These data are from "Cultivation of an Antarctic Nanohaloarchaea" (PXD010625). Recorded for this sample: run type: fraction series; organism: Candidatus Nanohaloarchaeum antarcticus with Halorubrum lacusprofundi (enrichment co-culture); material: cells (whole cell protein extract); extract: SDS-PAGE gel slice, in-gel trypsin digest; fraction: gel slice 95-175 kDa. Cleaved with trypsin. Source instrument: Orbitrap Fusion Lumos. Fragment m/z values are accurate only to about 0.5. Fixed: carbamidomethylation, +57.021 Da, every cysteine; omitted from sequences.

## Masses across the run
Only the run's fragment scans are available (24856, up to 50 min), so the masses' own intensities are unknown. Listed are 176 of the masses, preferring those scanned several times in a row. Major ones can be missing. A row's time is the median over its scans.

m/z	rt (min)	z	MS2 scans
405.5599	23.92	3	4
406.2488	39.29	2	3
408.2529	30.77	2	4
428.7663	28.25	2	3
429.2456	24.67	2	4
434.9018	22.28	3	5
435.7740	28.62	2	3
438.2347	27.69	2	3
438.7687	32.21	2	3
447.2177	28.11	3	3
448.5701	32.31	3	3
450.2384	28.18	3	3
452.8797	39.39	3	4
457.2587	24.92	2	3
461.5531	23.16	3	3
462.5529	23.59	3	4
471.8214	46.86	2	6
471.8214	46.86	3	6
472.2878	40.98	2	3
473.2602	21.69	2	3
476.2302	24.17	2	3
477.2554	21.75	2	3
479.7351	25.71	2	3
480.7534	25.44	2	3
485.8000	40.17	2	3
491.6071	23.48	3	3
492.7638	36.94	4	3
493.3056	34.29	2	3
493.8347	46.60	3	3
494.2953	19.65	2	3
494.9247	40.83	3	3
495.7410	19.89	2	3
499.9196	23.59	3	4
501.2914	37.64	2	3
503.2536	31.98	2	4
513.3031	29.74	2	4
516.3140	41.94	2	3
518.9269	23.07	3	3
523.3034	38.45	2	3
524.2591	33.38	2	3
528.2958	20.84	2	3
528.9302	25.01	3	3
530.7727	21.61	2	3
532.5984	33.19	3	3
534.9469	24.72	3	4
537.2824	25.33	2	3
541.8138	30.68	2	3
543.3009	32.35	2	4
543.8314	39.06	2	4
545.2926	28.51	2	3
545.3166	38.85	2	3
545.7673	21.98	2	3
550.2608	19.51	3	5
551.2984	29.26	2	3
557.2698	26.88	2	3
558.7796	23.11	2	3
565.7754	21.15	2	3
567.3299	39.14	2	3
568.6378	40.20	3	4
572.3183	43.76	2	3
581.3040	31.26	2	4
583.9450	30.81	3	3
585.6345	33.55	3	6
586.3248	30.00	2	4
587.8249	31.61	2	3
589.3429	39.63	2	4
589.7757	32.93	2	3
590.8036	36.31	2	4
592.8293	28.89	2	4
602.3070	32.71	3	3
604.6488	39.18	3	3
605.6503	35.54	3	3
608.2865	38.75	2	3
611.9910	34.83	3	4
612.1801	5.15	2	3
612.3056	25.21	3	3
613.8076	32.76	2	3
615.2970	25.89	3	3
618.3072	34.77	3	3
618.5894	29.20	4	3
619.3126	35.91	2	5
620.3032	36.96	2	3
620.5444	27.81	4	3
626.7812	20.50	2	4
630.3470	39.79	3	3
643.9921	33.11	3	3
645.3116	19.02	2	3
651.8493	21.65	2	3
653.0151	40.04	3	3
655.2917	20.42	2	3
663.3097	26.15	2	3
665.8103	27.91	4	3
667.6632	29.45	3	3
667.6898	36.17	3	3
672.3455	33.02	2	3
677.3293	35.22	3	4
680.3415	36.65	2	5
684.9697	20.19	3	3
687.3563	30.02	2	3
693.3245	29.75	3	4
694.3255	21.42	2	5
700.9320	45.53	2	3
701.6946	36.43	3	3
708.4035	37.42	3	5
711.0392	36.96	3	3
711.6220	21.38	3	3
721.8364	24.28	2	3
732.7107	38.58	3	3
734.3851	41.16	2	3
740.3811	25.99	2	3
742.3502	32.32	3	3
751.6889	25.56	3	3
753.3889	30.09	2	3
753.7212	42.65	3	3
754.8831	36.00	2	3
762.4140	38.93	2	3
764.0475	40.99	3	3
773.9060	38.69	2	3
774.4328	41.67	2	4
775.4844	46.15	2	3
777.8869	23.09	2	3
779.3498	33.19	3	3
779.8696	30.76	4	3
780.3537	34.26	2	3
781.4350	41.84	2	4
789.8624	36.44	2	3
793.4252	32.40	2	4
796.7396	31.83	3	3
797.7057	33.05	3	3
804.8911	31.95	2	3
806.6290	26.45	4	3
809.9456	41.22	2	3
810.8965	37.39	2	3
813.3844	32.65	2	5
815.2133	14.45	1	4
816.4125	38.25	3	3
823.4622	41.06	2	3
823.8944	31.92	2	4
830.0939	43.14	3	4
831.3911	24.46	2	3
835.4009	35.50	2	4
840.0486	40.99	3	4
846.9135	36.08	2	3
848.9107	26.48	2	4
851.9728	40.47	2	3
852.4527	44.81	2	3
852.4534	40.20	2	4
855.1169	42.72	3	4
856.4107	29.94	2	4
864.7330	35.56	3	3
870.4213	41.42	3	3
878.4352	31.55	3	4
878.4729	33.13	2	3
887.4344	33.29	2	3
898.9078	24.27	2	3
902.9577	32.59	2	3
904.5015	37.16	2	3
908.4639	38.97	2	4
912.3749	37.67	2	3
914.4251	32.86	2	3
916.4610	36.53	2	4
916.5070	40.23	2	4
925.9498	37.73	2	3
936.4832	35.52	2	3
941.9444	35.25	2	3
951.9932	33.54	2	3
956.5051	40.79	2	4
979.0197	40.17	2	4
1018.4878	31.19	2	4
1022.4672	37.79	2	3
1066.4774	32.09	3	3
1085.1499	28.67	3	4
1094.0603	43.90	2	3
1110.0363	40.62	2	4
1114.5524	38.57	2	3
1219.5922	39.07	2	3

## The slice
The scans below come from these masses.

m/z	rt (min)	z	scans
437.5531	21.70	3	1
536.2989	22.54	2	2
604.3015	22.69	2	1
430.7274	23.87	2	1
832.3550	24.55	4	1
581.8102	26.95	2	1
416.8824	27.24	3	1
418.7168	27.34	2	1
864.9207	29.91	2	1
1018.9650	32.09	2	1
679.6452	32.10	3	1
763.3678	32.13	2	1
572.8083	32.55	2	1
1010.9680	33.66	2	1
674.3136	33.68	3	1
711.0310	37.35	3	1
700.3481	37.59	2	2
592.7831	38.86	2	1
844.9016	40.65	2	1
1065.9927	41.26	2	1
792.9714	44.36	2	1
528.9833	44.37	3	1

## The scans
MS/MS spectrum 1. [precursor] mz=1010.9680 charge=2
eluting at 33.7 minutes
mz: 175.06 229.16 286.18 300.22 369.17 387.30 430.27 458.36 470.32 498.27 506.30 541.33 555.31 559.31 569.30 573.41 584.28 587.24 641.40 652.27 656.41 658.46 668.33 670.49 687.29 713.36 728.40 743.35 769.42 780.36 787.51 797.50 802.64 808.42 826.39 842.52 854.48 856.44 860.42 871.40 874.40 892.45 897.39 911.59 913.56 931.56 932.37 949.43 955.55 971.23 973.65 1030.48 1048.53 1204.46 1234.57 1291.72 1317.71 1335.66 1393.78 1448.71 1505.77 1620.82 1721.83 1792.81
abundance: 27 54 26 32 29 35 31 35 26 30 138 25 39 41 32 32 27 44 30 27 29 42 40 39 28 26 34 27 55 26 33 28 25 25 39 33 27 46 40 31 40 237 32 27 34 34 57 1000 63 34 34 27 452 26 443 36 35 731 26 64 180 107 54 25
Candidate peptides:
- VEATDGITWVGPSSDAMER 0.99
What each peak is: 175.06 = y1; 229.16 = b2; 286.18 = y2-H2O; 300.22 = b3; 498.27 = b5-H2O; 506.30 = y4; 555.31 = b6-H2O; 573.41 = b6; 658.46 = a7; 769.42 = b8-H2O; 787.51 = b8; 874.40 = y8-H2O; 892.45 = y8; 931.56 = y9-H2O; 932.37 = y9-NH3; 949.43 = y9; 955.55 = b9-H2O; 973.65 = b9; 1030.48 = y10-H2O; 1048.53 = y10; 1234.57 = y11; 1317.71 = y12-H2O; 1335.66 = y12; 1448.71 = y13; 1505.77 = y14; 1620.82 = y15; 1721.83 = y16; 1792.81 = y17

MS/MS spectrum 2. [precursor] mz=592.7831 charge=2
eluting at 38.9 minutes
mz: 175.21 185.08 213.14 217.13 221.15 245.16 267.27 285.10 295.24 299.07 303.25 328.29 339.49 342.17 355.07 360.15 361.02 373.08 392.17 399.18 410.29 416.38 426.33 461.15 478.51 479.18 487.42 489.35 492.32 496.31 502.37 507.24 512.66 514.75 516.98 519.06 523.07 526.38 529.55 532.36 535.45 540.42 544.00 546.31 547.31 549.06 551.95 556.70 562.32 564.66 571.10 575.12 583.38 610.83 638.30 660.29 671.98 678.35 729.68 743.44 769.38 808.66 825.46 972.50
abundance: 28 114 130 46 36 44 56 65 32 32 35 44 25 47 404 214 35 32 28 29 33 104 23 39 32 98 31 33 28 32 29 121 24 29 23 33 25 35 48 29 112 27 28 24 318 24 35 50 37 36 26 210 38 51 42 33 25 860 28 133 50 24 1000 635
Candidate peptides:
- DPFFMMIQR 0.99
What each peak is: 175.21 = y1; 185.08 = a2; 213.14 = b2; 303.25 = y2; 342.17 = b3-H2O; 360.15 = b3; 361.02 = b3 M+1; 416.38 = y3; 479.18 = a4; 507.24 = b4; 535.45 = y8++; 547.31 = y4; 638.30 = b5; 678.35 = y5; 769.38 = b6; 825.46 = y6; 972.50 = y7

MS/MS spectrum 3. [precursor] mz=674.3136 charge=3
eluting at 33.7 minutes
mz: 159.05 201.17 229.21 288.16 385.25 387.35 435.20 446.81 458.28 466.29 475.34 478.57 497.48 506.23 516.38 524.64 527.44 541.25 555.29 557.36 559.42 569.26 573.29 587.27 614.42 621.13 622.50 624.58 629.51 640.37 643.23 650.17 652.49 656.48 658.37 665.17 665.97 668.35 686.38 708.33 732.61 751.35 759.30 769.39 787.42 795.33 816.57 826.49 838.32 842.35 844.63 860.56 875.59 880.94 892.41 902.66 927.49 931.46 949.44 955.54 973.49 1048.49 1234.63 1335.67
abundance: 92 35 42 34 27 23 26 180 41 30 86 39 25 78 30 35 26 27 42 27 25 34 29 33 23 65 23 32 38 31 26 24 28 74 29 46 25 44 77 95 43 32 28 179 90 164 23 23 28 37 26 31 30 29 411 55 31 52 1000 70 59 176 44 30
Same neutral mass as scan 1, at another charge and at about the same time. Shared peaks include that scan's b8, b9, y4, y8, y9, y10, y11 and y12.
Candidate peptides:
- VEATDGITWVGPSSDAMER 0.99
What each peak is: 159.05 = imm(W); 229.21 = b2; 435.20 = y3; 446.81 = y8++; 475.34 = y9++; 506.23 = y4; 555.29 = b6-H2O; 573.29 = b6; 658.37 = a7; 686.38 = b7; 708.33 = y6; 769.39 = b8-H2O; 787.42 = b8; 795.33 = y7; 892.41 = y8; 931.46 = y9-H2O; 949.44 = y9; 973.49 = b9; 1048.49 = y10; 1234.63 = y11; 1335.67 = y12

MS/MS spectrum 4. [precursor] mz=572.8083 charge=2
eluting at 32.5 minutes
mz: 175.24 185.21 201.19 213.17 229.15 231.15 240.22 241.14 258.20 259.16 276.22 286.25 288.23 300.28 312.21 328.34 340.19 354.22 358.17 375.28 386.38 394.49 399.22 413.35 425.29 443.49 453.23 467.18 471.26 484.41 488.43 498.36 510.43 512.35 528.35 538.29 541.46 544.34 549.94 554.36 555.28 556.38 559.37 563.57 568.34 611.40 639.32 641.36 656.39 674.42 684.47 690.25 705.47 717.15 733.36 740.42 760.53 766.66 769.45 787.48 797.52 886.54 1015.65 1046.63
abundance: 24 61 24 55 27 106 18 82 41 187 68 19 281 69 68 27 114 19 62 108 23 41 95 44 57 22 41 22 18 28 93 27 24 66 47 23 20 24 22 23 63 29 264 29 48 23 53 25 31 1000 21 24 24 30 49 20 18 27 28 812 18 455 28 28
Candidate peptides:
- EEVIDALVEK 0.99
What each peak is: 231.15 = a2; 241.14 = b2-H2O; 258.20 = y2-H2O; 259.16 = b2; 276.22 = y2; 340.19 = b3-H2O; 358.17 = b3; 375.28 = y3; 453.23 = b4-H2O; 488.43 = y4; 541.46 = y5-H2O; 559.37 = y5; 568.34 = b5-H2O; 639.32 = b6-H2O; 656.39 = y6-H2O; 674.42 = y6; 769.45 = y7-H2O; 787.48 = y7; 886.54 = y8; 1015.65 = y9

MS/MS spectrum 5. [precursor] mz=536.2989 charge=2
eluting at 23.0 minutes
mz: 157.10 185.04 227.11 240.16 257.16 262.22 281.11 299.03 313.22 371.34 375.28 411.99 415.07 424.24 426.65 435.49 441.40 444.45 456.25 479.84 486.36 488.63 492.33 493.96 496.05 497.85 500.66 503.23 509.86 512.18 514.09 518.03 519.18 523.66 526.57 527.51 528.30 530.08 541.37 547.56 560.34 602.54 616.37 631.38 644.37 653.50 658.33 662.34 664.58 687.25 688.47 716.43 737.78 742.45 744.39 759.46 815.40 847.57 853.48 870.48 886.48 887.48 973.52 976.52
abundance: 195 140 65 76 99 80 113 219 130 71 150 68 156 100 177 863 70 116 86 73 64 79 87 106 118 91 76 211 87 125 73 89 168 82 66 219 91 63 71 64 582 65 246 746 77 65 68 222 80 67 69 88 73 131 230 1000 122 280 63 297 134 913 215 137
Candidate peptides:
- AIQQAGQLSR 0.99
What each peak is: 157.10 = y1-H2O or a2; 185.04 = b2; 262.22 = y2; 313.22 = b3; 375.28 = y3; 424.24 = b4-NH3; 435.49 = y8-H2O++; 441.40 = b4; 444.45 = y8++; 486.36 = y4-NH3; 503.23 = y4; 512.18 = b5; 527.51 = p-H2O++; 541.37 = a6; 560.34 = y5; 631.38 = y6; 742.45 = y7-NH3; 759.46 = y7; 870.48 = y8-NH3; 887.48 = y8

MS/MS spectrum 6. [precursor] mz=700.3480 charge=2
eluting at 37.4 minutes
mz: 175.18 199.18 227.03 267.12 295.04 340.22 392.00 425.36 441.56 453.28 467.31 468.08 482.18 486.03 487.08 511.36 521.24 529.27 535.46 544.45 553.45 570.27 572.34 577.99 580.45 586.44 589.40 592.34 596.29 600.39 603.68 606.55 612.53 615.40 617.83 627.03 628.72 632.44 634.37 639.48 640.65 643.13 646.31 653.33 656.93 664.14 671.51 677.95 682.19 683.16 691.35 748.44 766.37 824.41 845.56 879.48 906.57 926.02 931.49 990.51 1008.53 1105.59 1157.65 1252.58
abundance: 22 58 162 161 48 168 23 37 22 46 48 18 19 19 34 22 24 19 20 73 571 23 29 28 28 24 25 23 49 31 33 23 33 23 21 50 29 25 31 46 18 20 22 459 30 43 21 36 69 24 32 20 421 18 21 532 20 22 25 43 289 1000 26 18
Candidate peptides:
- FFPELIGEYER 0.99
What each peak is: 175.18 = y1; 267.12 = a2; 295.04 = b2; 467.31 = y3; 521.24 = b4; 553.45 = y9++; 596.29 = y4; 627.03 = y10++; 634.37 = b5; 653.33 = y5; 691.35 = p-H2O++; 748.44 = y6-H2O; 766.37 = y6; 879.48 = y7; 990.51 = y8-H2O; 1008.53 = y8; 1105.59 = y9

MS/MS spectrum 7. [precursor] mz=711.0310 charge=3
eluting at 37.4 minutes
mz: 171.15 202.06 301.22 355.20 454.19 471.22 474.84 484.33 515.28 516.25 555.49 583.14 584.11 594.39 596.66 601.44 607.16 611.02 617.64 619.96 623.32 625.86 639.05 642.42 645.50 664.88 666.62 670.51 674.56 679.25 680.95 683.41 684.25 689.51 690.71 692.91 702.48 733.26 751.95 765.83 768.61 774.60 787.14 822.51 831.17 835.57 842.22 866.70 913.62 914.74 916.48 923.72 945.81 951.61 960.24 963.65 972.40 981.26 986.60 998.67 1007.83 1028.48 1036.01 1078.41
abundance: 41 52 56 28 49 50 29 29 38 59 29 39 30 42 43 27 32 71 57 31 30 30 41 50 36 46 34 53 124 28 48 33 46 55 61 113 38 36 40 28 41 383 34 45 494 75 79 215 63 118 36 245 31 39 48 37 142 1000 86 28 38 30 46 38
Candidate peptides:
- AVDNALEALRDQGFDEVLR 0.98
What each peak is: 171.15 = b2; 454.19 = b5-NH3; 471.22 = b5; 516.25 = y4; 674.56 = y11++; 774.60 = y13++; 831.17 = y14++; 835.57 = y7; 866.70 = y15++; 914.74 = y16-H2O++; 923.72 = y16++; 972.40 = y17-H2O++ or y17-NH3++; 981.26 = y17++; 1078.41 = y9

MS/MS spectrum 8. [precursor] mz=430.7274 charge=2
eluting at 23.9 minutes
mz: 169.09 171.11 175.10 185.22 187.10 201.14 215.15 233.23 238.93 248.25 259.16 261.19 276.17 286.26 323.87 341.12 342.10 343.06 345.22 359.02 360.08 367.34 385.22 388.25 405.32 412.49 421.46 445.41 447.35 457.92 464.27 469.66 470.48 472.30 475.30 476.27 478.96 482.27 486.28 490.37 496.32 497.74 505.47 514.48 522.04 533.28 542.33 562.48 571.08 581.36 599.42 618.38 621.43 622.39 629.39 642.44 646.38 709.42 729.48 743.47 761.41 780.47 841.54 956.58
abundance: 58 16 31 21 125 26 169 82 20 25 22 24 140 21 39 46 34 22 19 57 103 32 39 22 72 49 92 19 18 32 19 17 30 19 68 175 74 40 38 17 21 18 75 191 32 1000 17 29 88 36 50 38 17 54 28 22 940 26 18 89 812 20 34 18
Candidate peptides:
- VDLGAETR 0.99
What each peak is: 175.10 = y1; 187.10 = a2; 215.15 = b2; 259.16 = y2-NH3; 276.17 = y2; 385.22 = b4; 388.25 = y3-NH3; 405.32 = y3; 421.46 = p-H2O++; 476.27 = y4; 533.28 = y5; 629.39 = y6-NH3; 646.38 = y6; 743.47 = y7-H2O; 761.41 = y7

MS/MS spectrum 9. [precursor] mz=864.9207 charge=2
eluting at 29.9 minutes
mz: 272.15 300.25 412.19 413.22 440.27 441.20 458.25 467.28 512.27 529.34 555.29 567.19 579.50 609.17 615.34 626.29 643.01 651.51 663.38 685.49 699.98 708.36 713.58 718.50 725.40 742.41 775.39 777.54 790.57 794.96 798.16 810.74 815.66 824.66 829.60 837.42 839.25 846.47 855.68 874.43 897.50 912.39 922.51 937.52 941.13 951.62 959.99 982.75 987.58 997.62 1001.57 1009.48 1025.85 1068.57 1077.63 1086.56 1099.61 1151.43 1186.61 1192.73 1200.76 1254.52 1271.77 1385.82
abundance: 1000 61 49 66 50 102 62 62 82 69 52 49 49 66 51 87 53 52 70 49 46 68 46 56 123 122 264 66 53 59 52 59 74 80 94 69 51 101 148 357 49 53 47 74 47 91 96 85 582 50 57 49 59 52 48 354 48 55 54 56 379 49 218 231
Candidate peptides:
- ASGQNANVIVCEVDPR 0.99
What each peak is: 272.15 = y2; 440.27 = b5-H2O; 441.20 = b5-NH3; 458.25 = b5; 512.27 = b6-NH3; 529.34 = b6; 626.29 = b7-NH3; 725.40 = b8-NH3; 742.41 = b8; 775.39 = y6; 829.60 = y15++; 837.42 = b9-H2O; 855.68 = b9; 874.43 = y7; 937.52 = b10-NH3; 987.58 = y8; 1068.57 = y9-H2O; 1086.56 = y9; 1200.76 = y10; 1271.77 = y11; 1385.82 = y12

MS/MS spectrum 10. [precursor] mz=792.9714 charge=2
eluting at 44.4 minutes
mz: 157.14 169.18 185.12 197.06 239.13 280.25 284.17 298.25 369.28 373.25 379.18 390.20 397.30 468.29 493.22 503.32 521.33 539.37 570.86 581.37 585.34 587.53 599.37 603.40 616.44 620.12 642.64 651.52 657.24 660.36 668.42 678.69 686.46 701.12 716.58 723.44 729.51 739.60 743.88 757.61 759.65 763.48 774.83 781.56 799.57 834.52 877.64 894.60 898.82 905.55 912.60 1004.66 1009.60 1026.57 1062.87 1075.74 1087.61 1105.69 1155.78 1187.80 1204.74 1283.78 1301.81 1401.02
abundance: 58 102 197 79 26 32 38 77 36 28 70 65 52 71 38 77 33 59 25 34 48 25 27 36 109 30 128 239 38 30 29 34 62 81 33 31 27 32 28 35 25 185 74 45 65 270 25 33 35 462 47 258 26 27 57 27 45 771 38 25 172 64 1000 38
Candidate peptides:
- ALVPVTVAAFLLNEK 0.99
What each peak is: 157.14 = a2; 185.12 = b2; 284.17 = b3; 373.25 = y3-NH3; 390.20 = y3; 503.32 = y4; 581.37 = b6; 599.37 = y5-NH3; 616.44 = y5; 642.64 = y12-H2O++; 651.52 = y12++; 701.12 = y13++; 757.61 = y14++; 763.48 = y6; 834.52 = y7; 905.55 = y8; 1004.66 = y9; 1087.61 = y10-H2O; 1105.69 = y10; 1187.80 = y11-NH3; 1204.74 = y11; 1283.78 = y12-H2O; 1301.81 = y12

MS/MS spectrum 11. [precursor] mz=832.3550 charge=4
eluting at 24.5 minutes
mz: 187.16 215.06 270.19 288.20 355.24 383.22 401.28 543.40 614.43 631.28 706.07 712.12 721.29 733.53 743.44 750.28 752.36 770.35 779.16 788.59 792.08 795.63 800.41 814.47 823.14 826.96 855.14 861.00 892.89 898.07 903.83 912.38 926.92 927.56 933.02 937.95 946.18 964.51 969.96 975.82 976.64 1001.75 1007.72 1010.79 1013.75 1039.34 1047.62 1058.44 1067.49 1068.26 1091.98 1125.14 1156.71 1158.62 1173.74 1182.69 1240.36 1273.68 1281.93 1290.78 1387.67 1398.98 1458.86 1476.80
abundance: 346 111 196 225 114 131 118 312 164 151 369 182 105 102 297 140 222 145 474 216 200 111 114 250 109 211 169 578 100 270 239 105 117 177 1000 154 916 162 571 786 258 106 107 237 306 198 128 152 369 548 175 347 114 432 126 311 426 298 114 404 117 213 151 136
Candidate peptides:
- DATLESETDDDGGEPARGVHDGEGGDEAPSPSR picked at isotope +1 0.99
What each peak is: 187.16 = b2; 270.19 = b3-H2O; 288.20 = b3; 383.22 = b4-H2O; 401.28 = b4; 543.40 = y5; 614.43 = y6; 631.28 = y19+++; 706.07 = y14++; 712.12 = y22+++; 743.44 = y7; 861.00 = y26+++; 903.83 = y27+++; 933.02 = y28+++; 946.18 = y19++; 975.82 = y29+++; 1001.75 = y20-H2O++; 1010.79 = y20++; 1013.75 = y30+++; 1039.34 = y21++; 1067.49 = y22++; 1125.14 = y23++; 1158.62 = y12; 1173.74 = y24-H2O++; 1182.69 = y24++; 1240.36 = y25++; 1273.68 = y13; 1290.78 = y26++; 1398.98 = y28++

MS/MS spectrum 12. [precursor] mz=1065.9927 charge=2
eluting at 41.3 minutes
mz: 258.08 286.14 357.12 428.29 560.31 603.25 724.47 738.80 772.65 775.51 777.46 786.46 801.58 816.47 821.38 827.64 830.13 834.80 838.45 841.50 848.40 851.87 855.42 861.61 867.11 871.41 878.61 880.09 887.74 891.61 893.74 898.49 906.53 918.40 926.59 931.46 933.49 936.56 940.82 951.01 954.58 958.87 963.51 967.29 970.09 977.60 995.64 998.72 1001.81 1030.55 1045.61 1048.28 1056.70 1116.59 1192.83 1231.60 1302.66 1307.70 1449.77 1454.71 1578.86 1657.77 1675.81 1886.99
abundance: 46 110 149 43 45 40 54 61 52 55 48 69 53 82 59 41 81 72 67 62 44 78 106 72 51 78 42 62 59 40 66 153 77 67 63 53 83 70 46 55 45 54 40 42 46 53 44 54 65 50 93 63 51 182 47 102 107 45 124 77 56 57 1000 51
Candidate peptides:
- VADAVPEFADAFGFEEFNR 0.99
What each peak is: 286.14 = b3; 357.12 = b4; 428.29 = a5; 801.58 = a8; 838.45 = y14++; 841.50 = y6; 898.49 = y7; 1045.61 = y8; 1116.59 = y9; 1231.60 = y10; 1302.66 = y11; 1449.77 = y12; 1578.86 = y13; 1657.77 = y14-H2O; 1675.81 = y14

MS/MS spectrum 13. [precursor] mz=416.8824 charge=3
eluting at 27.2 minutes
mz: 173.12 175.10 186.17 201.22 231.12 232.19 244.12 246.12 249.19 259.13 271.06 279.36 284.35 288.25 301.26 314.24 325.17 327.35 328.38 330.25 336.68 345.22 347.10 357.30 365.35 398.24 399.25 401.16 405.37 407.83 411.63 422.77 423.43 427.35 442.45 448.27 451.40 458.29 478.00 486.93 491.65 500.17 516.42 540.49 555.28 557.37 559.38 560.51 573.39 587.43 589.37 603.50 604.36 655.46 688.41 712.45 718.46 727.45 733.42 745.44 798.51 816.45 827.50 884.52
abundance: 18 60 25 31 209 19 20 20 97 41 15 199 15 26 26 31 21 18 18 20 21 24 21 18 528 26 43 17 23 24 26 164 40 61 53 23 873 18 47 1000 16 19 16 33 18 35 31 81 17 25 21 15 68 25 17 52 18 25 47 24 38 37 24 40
Candidate peptides:
- EFAGDGDLIRR 0.99
What each peak is: 175.10 = y1; 249.19 = a2; 259.13 = b2-H2O; 279.36 = y4++; 314.24 = y2-NH3; 336.68 = y5++; 365.35 = y6++; 405.37 = b4; 422.77 = y7++; 451.40 = y8++; 486.93 = y9++; 557.37 = y4; 560.51 = y10++

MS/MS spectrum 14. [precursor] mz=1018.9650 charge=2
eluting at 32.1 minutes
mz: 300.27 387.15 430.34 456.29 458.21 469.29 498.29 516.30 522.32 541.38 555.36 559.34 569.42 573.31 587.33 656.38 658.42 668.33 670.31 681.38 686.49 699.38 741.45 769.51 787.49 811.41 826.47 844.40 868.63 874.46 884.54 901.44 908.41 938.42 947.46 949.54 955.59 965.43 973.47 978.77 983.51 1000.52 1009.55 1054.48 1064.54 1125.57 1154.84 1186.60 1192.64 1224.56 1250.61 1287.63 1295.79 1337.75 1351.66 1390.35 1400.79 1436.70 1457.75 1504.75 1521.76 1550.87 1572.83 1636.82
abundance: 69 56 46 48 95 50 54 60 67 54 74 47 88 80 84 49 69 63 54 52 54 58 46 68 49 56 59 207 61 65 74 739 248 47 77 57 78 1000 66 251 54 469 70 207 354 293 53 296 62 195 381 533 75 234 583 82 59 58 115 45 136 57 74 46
Relative to scan 1, the neutral mass is about 15.99 Da heavier. Recurring here: that scan's b3, b6, b8 and b9. Moved by the same mass: that scan's y4 to 522.32, y8 to 908.41, y9 to 965.43, y10 to 1064.54, y11 to 1250.61.
Candidate peptides:
- VEATDGITWVGPSSDAM[Oxidation]ER 0.99
What each peak is: 300.27 = b3; 498.29 = b5-H2O; 516.30 = b5; 522.32 = y4; 555.36 = b6-H2O; 573.31 = b6; 658.42 = a7; 668.33 = b7-H2O; 686.49 = b7; 769.51 = b8-H2O; 787.49 = b8; 811.41 = y7; 908.41 = y8; 947.46 = y9-H2O; 955.59 = b9-H2O; 965.43 = y9; 973.47 = b9; 1054.48 = b10-H2O; 1064.54 = y10; 1250.61 = y11; 1295.79 = b13-H2O; 1351.66 = y12; 1400.79 = b14; 1504.75 = y14-NH3; 1521.76 = y14; 1636.82 = y15

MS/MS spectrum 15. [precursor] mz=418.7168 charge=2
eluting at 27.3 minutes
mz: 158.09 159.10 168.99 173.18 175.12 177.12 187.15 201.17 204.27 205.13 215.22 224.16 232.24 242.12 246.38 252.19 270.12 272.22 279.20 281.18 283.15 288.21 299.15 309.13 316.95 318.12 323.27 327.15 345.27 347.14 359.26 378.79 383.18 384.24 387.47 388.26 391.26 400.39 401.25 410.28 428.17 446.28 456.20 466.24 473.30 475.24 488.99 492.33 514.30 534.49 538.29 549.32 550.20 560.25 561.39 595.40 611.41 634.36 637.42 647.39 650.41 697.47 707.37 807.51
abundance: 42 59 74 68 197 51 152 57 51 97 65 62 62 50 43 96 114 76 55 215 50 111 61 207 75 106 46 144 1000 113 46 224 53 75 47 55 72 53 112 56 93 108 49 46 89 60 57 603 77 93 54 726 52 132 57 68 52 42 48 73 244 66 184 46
Candidate peptides:
- EGTGFGLR 0.99
What each peak is: 158.09 = y1-NH3; 159.10 = a2; 175.12 = y1; 187.15 = b2; 270.12 = b3-H2O; 288.21 = b3 or y2; 327.15 = b4-H2O; 345.27 = y3; 492.33 = y4; 549.32 = y5; 550.20 = y5 M+1; 634.36 = a7; 650.41 = y6; 707.37 = y7

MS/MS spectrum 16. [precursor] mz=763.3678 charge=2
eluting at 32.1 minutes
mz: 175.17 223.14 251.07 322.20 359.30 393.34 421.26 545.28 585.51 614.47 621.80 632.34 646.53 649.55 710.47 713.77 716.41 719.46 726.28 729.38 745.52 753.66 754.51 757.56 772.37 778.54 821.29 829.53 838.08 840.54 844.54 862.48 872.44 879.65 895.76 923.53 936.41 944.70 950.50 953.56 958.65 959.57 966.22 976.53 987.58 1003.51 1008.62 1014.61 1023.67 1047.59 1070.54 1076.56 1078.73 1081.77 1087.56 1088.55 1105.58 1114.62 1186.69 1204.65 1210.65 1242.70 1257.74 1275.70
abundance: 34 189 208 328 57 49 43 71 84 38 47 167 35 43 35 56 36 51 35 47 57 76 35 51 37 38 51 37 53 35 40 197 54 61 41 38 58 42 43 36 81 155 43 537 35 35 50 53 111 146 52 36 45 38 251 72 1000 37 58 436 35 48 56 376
Candidate peptides:
- SYAVENTESWALR 0.99
What each peak is: 175.17 = y1; 223.14 = a2; 251.07 = b2; 322.20 = b3; 359.30 = y3; 393.34 = a4; 421.26 = b4; 545.28 = y4; 614.47 = y5-H2O; 632.34 = y5; 844.54 = y7-H2O; 862.48 = y7; 958.65 = y8-H2O; 959.57 = y8-NH3; 976.53 = y8; 1087.56 = y9-H2O; 1105.58 = y9; 1186.69 = y10-H2O; 1204.65 = y10; 1257.74 = y11-H2O; 1275.70 = y11

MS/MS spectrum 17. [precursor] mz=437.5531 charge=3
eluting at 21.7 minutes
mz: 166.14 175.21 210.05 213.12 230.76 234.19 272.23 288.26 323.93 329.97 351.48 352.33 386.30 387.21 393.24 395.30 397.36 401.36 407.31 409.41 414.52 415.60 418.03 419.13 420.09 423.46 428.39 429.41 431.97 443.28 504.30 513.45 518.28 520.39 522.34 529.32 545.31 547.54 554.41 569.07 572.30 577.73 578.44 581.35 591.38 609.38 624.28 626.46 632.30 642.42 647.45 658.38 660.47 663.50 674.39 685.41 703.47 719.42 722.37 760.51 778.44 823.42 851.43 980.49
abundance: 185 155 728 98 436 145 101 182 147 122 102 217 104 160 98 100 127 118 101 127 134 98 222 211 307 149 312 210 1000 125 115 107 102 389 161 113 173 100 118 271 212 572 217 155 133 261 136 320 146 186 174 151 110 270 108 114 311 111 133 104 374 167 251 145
Candidate peptides:
- RDYSSLEERR 0.98
What each peak is: 175.21 = y1; 230.76 = y3++; 272.23 = b2; 395.30 = y6++; 431.97 = p-H2O+++; 443.28 = y3-NH3; 504.30 = b4-H2O; 520.39 = y8++; 522.34 = b4; 569.07 = b9++ or y9-H2O++; 572.30 = y4-NH3; 577.73 = y9++; 609.38 = b5; 722.37 = b6; 851.43 = b7; 980.49 = b8

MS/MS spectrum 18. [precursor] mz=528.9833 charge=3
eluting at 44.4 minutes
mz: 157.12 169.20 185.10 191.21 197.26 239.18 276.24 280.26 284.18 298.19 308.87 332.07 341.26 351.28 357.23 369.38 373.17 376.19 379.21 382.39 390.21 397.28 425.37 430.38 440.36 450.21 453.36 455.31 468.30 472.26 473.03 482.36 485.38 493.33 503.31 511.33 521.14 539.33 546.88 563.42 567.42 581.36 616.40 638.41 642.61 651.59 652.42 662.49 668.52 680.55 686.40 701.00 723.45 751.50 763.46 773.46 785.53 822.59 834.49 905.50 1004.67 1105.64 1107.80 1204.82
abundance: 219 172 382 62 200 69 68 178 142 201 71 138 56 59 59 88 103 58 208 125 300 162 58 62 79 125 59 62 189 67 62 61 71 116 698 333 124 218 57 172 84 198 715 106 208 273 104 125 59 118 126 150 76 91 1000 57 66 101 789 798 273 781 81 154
Same neutral mass as scan 10, in a different charge state and at about the same time. Recurring here: scan 10's y6, y7, y8, y9, y10, y11, y12++ and y13++.
Candidate peptides:
- ALVPVTVAAFLLNEK 0.99
What each peak is: 157.12 = a2; 185.10 = b2; 191.21 = b4++; 276.24 = y2; 284.18 = b3; 308.87 = y5++; 373.17 = y3-NH3; 376.19 = b8++; 382.39 = y6++; 390.21 = y3; 453.36 = y8++; 503.31 = y4; 563.42 = b6-H2O; 581.36 = b6; 616.40 = y5; 642.61 = y12-H2O++; 651.59 = y12++; 680.55 = b7; 701.00 = y13++; 751.50 = b8; 763.46 = y6; 822.59 = b9; 834.49 = y7; 905.50 = y8; 1004.67 = y9; 1105.64 = y10; 1204.82 = y11

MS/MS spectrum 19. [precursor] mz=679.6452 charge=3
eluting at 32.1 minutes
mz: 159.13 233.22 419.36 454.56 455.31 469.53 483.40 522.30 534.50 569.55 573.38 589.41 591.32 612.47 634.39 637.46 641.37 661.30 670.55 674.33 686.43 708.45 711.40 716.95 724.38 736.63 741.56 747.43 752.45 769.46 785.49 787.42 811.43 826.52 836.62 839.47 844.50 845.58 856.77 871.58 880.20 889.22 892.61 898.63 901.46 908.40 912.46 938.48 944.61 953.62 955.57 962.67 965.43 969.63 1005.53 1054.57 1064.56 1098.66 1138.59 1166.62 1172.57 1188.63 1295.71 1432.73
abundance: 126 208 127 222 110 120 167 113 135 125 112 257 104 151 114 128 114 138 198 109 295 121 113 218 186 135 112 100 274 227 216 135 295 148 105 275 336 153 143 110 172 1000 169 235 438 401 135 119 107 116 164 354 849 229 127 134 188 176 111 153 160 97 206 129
The same neutral mass as scan 14, at another charge and at about the same time. The peaks in common include scan 14's b6, b7, b8, y4, y7, y8, y9 and y10.
Candidate peptides:
- VEATDGITWVGPSSDAM[Oxidation]ER 0.99
What each peak is: 159.13 = imm(W); 483.40 = y9++; 522.30 = y4; 573.38 = b6; 637.46 = y5; 686.43 = b7; 724.38 = y6; 752.45 = y14-H2O++; 769.46 = b8-H2O; 787.42 = b8; 811.43 = y7; 908.40 = y8; 955.57 = b9-H2O; 965.43 = y9; 969.63 = y18++; 1054.57 = b10-H2O; 1064.56 = y10; 1295.71 = b13-H2O

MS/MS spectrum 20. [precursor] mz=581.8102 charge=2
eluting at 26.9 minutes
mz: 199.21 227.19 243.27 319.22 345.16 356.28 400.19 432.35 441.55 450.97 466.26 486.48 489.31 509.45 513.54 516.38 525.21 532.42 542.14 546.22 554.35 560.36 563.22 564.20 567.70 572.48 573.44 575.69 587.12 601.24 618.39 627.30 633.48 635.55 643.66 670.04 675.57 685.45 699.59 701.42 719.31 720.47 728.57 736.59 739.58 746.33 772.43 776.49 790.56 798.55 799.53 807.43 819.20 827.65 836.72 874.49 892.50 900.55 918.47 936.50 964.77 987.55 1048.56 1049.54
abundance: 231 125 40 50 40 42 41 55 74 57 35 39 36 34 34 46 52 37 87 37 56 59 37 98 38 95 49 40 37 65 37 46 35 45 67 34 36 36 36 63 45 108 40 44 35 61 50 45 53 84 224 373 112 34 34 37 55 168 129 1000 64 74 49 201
Candidate peptides:
- LLESCQLTAK 0.99
What each peak is: 199.21 = a2; 227.19 = b2; 319.22 = y3; 356.28 = b3; 432.35 = y4; 560.36 = y5; 720.47 = y6; 807.43 = y7; 918.47 = y8-H2O; 936.50 = y8; 1049.54 = y9

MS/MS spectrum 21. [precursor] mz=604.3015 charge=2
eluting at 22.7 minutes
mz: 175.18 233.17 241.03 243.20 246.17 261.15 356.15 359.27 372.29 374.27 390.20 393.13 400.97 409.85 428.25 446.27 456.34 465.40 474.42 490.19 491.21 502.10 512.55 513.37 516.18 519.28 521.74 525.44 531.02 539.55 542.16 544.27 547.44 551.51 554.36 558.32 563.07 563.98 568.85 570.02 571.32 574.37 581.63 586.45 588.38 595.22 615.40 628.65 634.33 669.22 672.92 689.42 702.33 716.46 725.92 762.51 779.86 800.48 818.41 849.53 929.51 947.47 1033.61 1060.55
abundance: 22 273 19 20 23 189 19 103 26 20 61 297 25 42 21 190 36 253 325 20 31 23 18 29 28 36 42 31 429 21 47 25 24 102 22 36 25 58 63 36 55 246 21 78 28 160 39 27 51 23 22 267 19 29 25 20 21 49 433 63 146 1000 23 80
Candidate peptides:
- FLEEDKSPSR 0.99
What each peak is: 175.18 = y1; 233.17 = a2; 243.20 = b2-H2O; 261.15 = b2; 359.27 = y3; 372.29 = b3-H2O; 390.20 = b3; 409.85 = y7++; 428.25 = y4-H2O; 446.27 = y4; 465.40 = y8-H2O++ or b8-NH3++; 474.42 = y8++; 491.21 = a4; 519.28 = b4; 531.02 = y9++; 574.37 = y5; 595.22 = p-H2O++; 634.33 = b5; 689.42 = y6; 762.51 = b6; 800.48 = y7-H2O; 818.41 = y7; 849.53 = b7; 929.51 = b8-NH3 or y8-H2O; 947.47 = y8; 1033.61 = b9; 1060.55 = y9

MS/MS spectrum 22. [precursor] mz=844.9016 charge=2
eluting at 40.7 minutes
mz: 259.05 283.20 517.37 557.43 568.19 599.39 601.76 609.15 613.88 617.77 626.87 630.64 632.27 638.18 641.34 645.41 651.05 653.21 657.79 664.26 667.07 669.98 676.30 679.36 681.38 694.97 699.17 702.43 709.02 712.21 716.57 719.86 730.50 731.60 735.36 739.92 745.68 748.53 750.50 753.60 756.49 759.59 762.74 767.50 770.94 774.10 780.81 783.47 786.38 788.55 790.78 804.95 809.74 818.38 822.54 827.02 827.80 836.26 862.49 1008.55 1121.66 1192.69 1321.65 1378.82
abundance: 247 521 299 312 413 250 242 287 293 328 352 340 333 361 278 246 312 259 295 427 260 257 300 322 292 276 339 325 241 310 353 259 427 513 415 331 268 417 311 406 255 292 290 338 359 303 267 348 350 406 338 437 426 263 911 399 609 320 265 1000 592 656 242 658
Candidate peptides:
- M[Oxidation]YGEALWSAFQELK 0.99
What each peak is: 283.20 = a2; 517.37 = y4; 568.19 = b5; 653.21 = a6; 664.26 = y5; 681.38 = b6; 735.36 = y6; 822.54 = y7; 836.26 = p-H2O++; 1008.55 = y8; 1121.66 = y9; 1192.69 = y10; 1321.65 = y11; 1378.82 = y12

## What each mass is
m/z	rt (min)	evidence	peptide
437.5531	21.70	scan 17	RDYSSLEERR
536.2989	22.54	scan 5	AIQQAGQLSR
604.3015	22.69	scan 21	FLEEDKSPSR
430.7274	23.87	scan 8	VDLGAETR
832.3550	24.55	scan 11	DATLESETDDDGGEPARGVHDGEGGDEAPSPSR picked at isotope +1
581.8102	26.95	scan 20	LLESCQLTAK
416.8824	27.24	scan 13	EFAGDGDLIRR
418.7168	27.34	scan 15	EGTGFGLR
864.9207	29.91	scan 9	ASGQNANVIVCEVDPR
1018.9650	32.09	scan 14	VEATDGITWVGPSSDAM[Oxidation]ER
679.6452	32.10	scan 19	VEATDGITWVGPSSDAM[Oxidation]ER
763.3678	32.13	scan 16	SYAVENTESWALR
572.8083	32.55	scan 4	EEVIDALVEK
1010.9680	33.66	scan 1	VEATDGITWVGPSSDAMER
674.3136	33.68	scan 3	VEATDGITWVGPSSDAMER
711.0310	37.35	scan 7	AVDNALEALRDQGFDEVLR
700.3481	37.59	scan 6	FFPELIGEYER
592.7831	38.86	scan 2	DPFFMMIQR
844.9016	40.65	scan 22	M[Oxidation]YGEALWSAFQELK
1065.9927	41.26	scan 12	VADAVPEFADAFGFEEFNR
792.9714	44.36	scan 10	ALVPVTVAAFLLNEK
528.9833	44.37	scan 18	ALVPVTVAAFLLNEK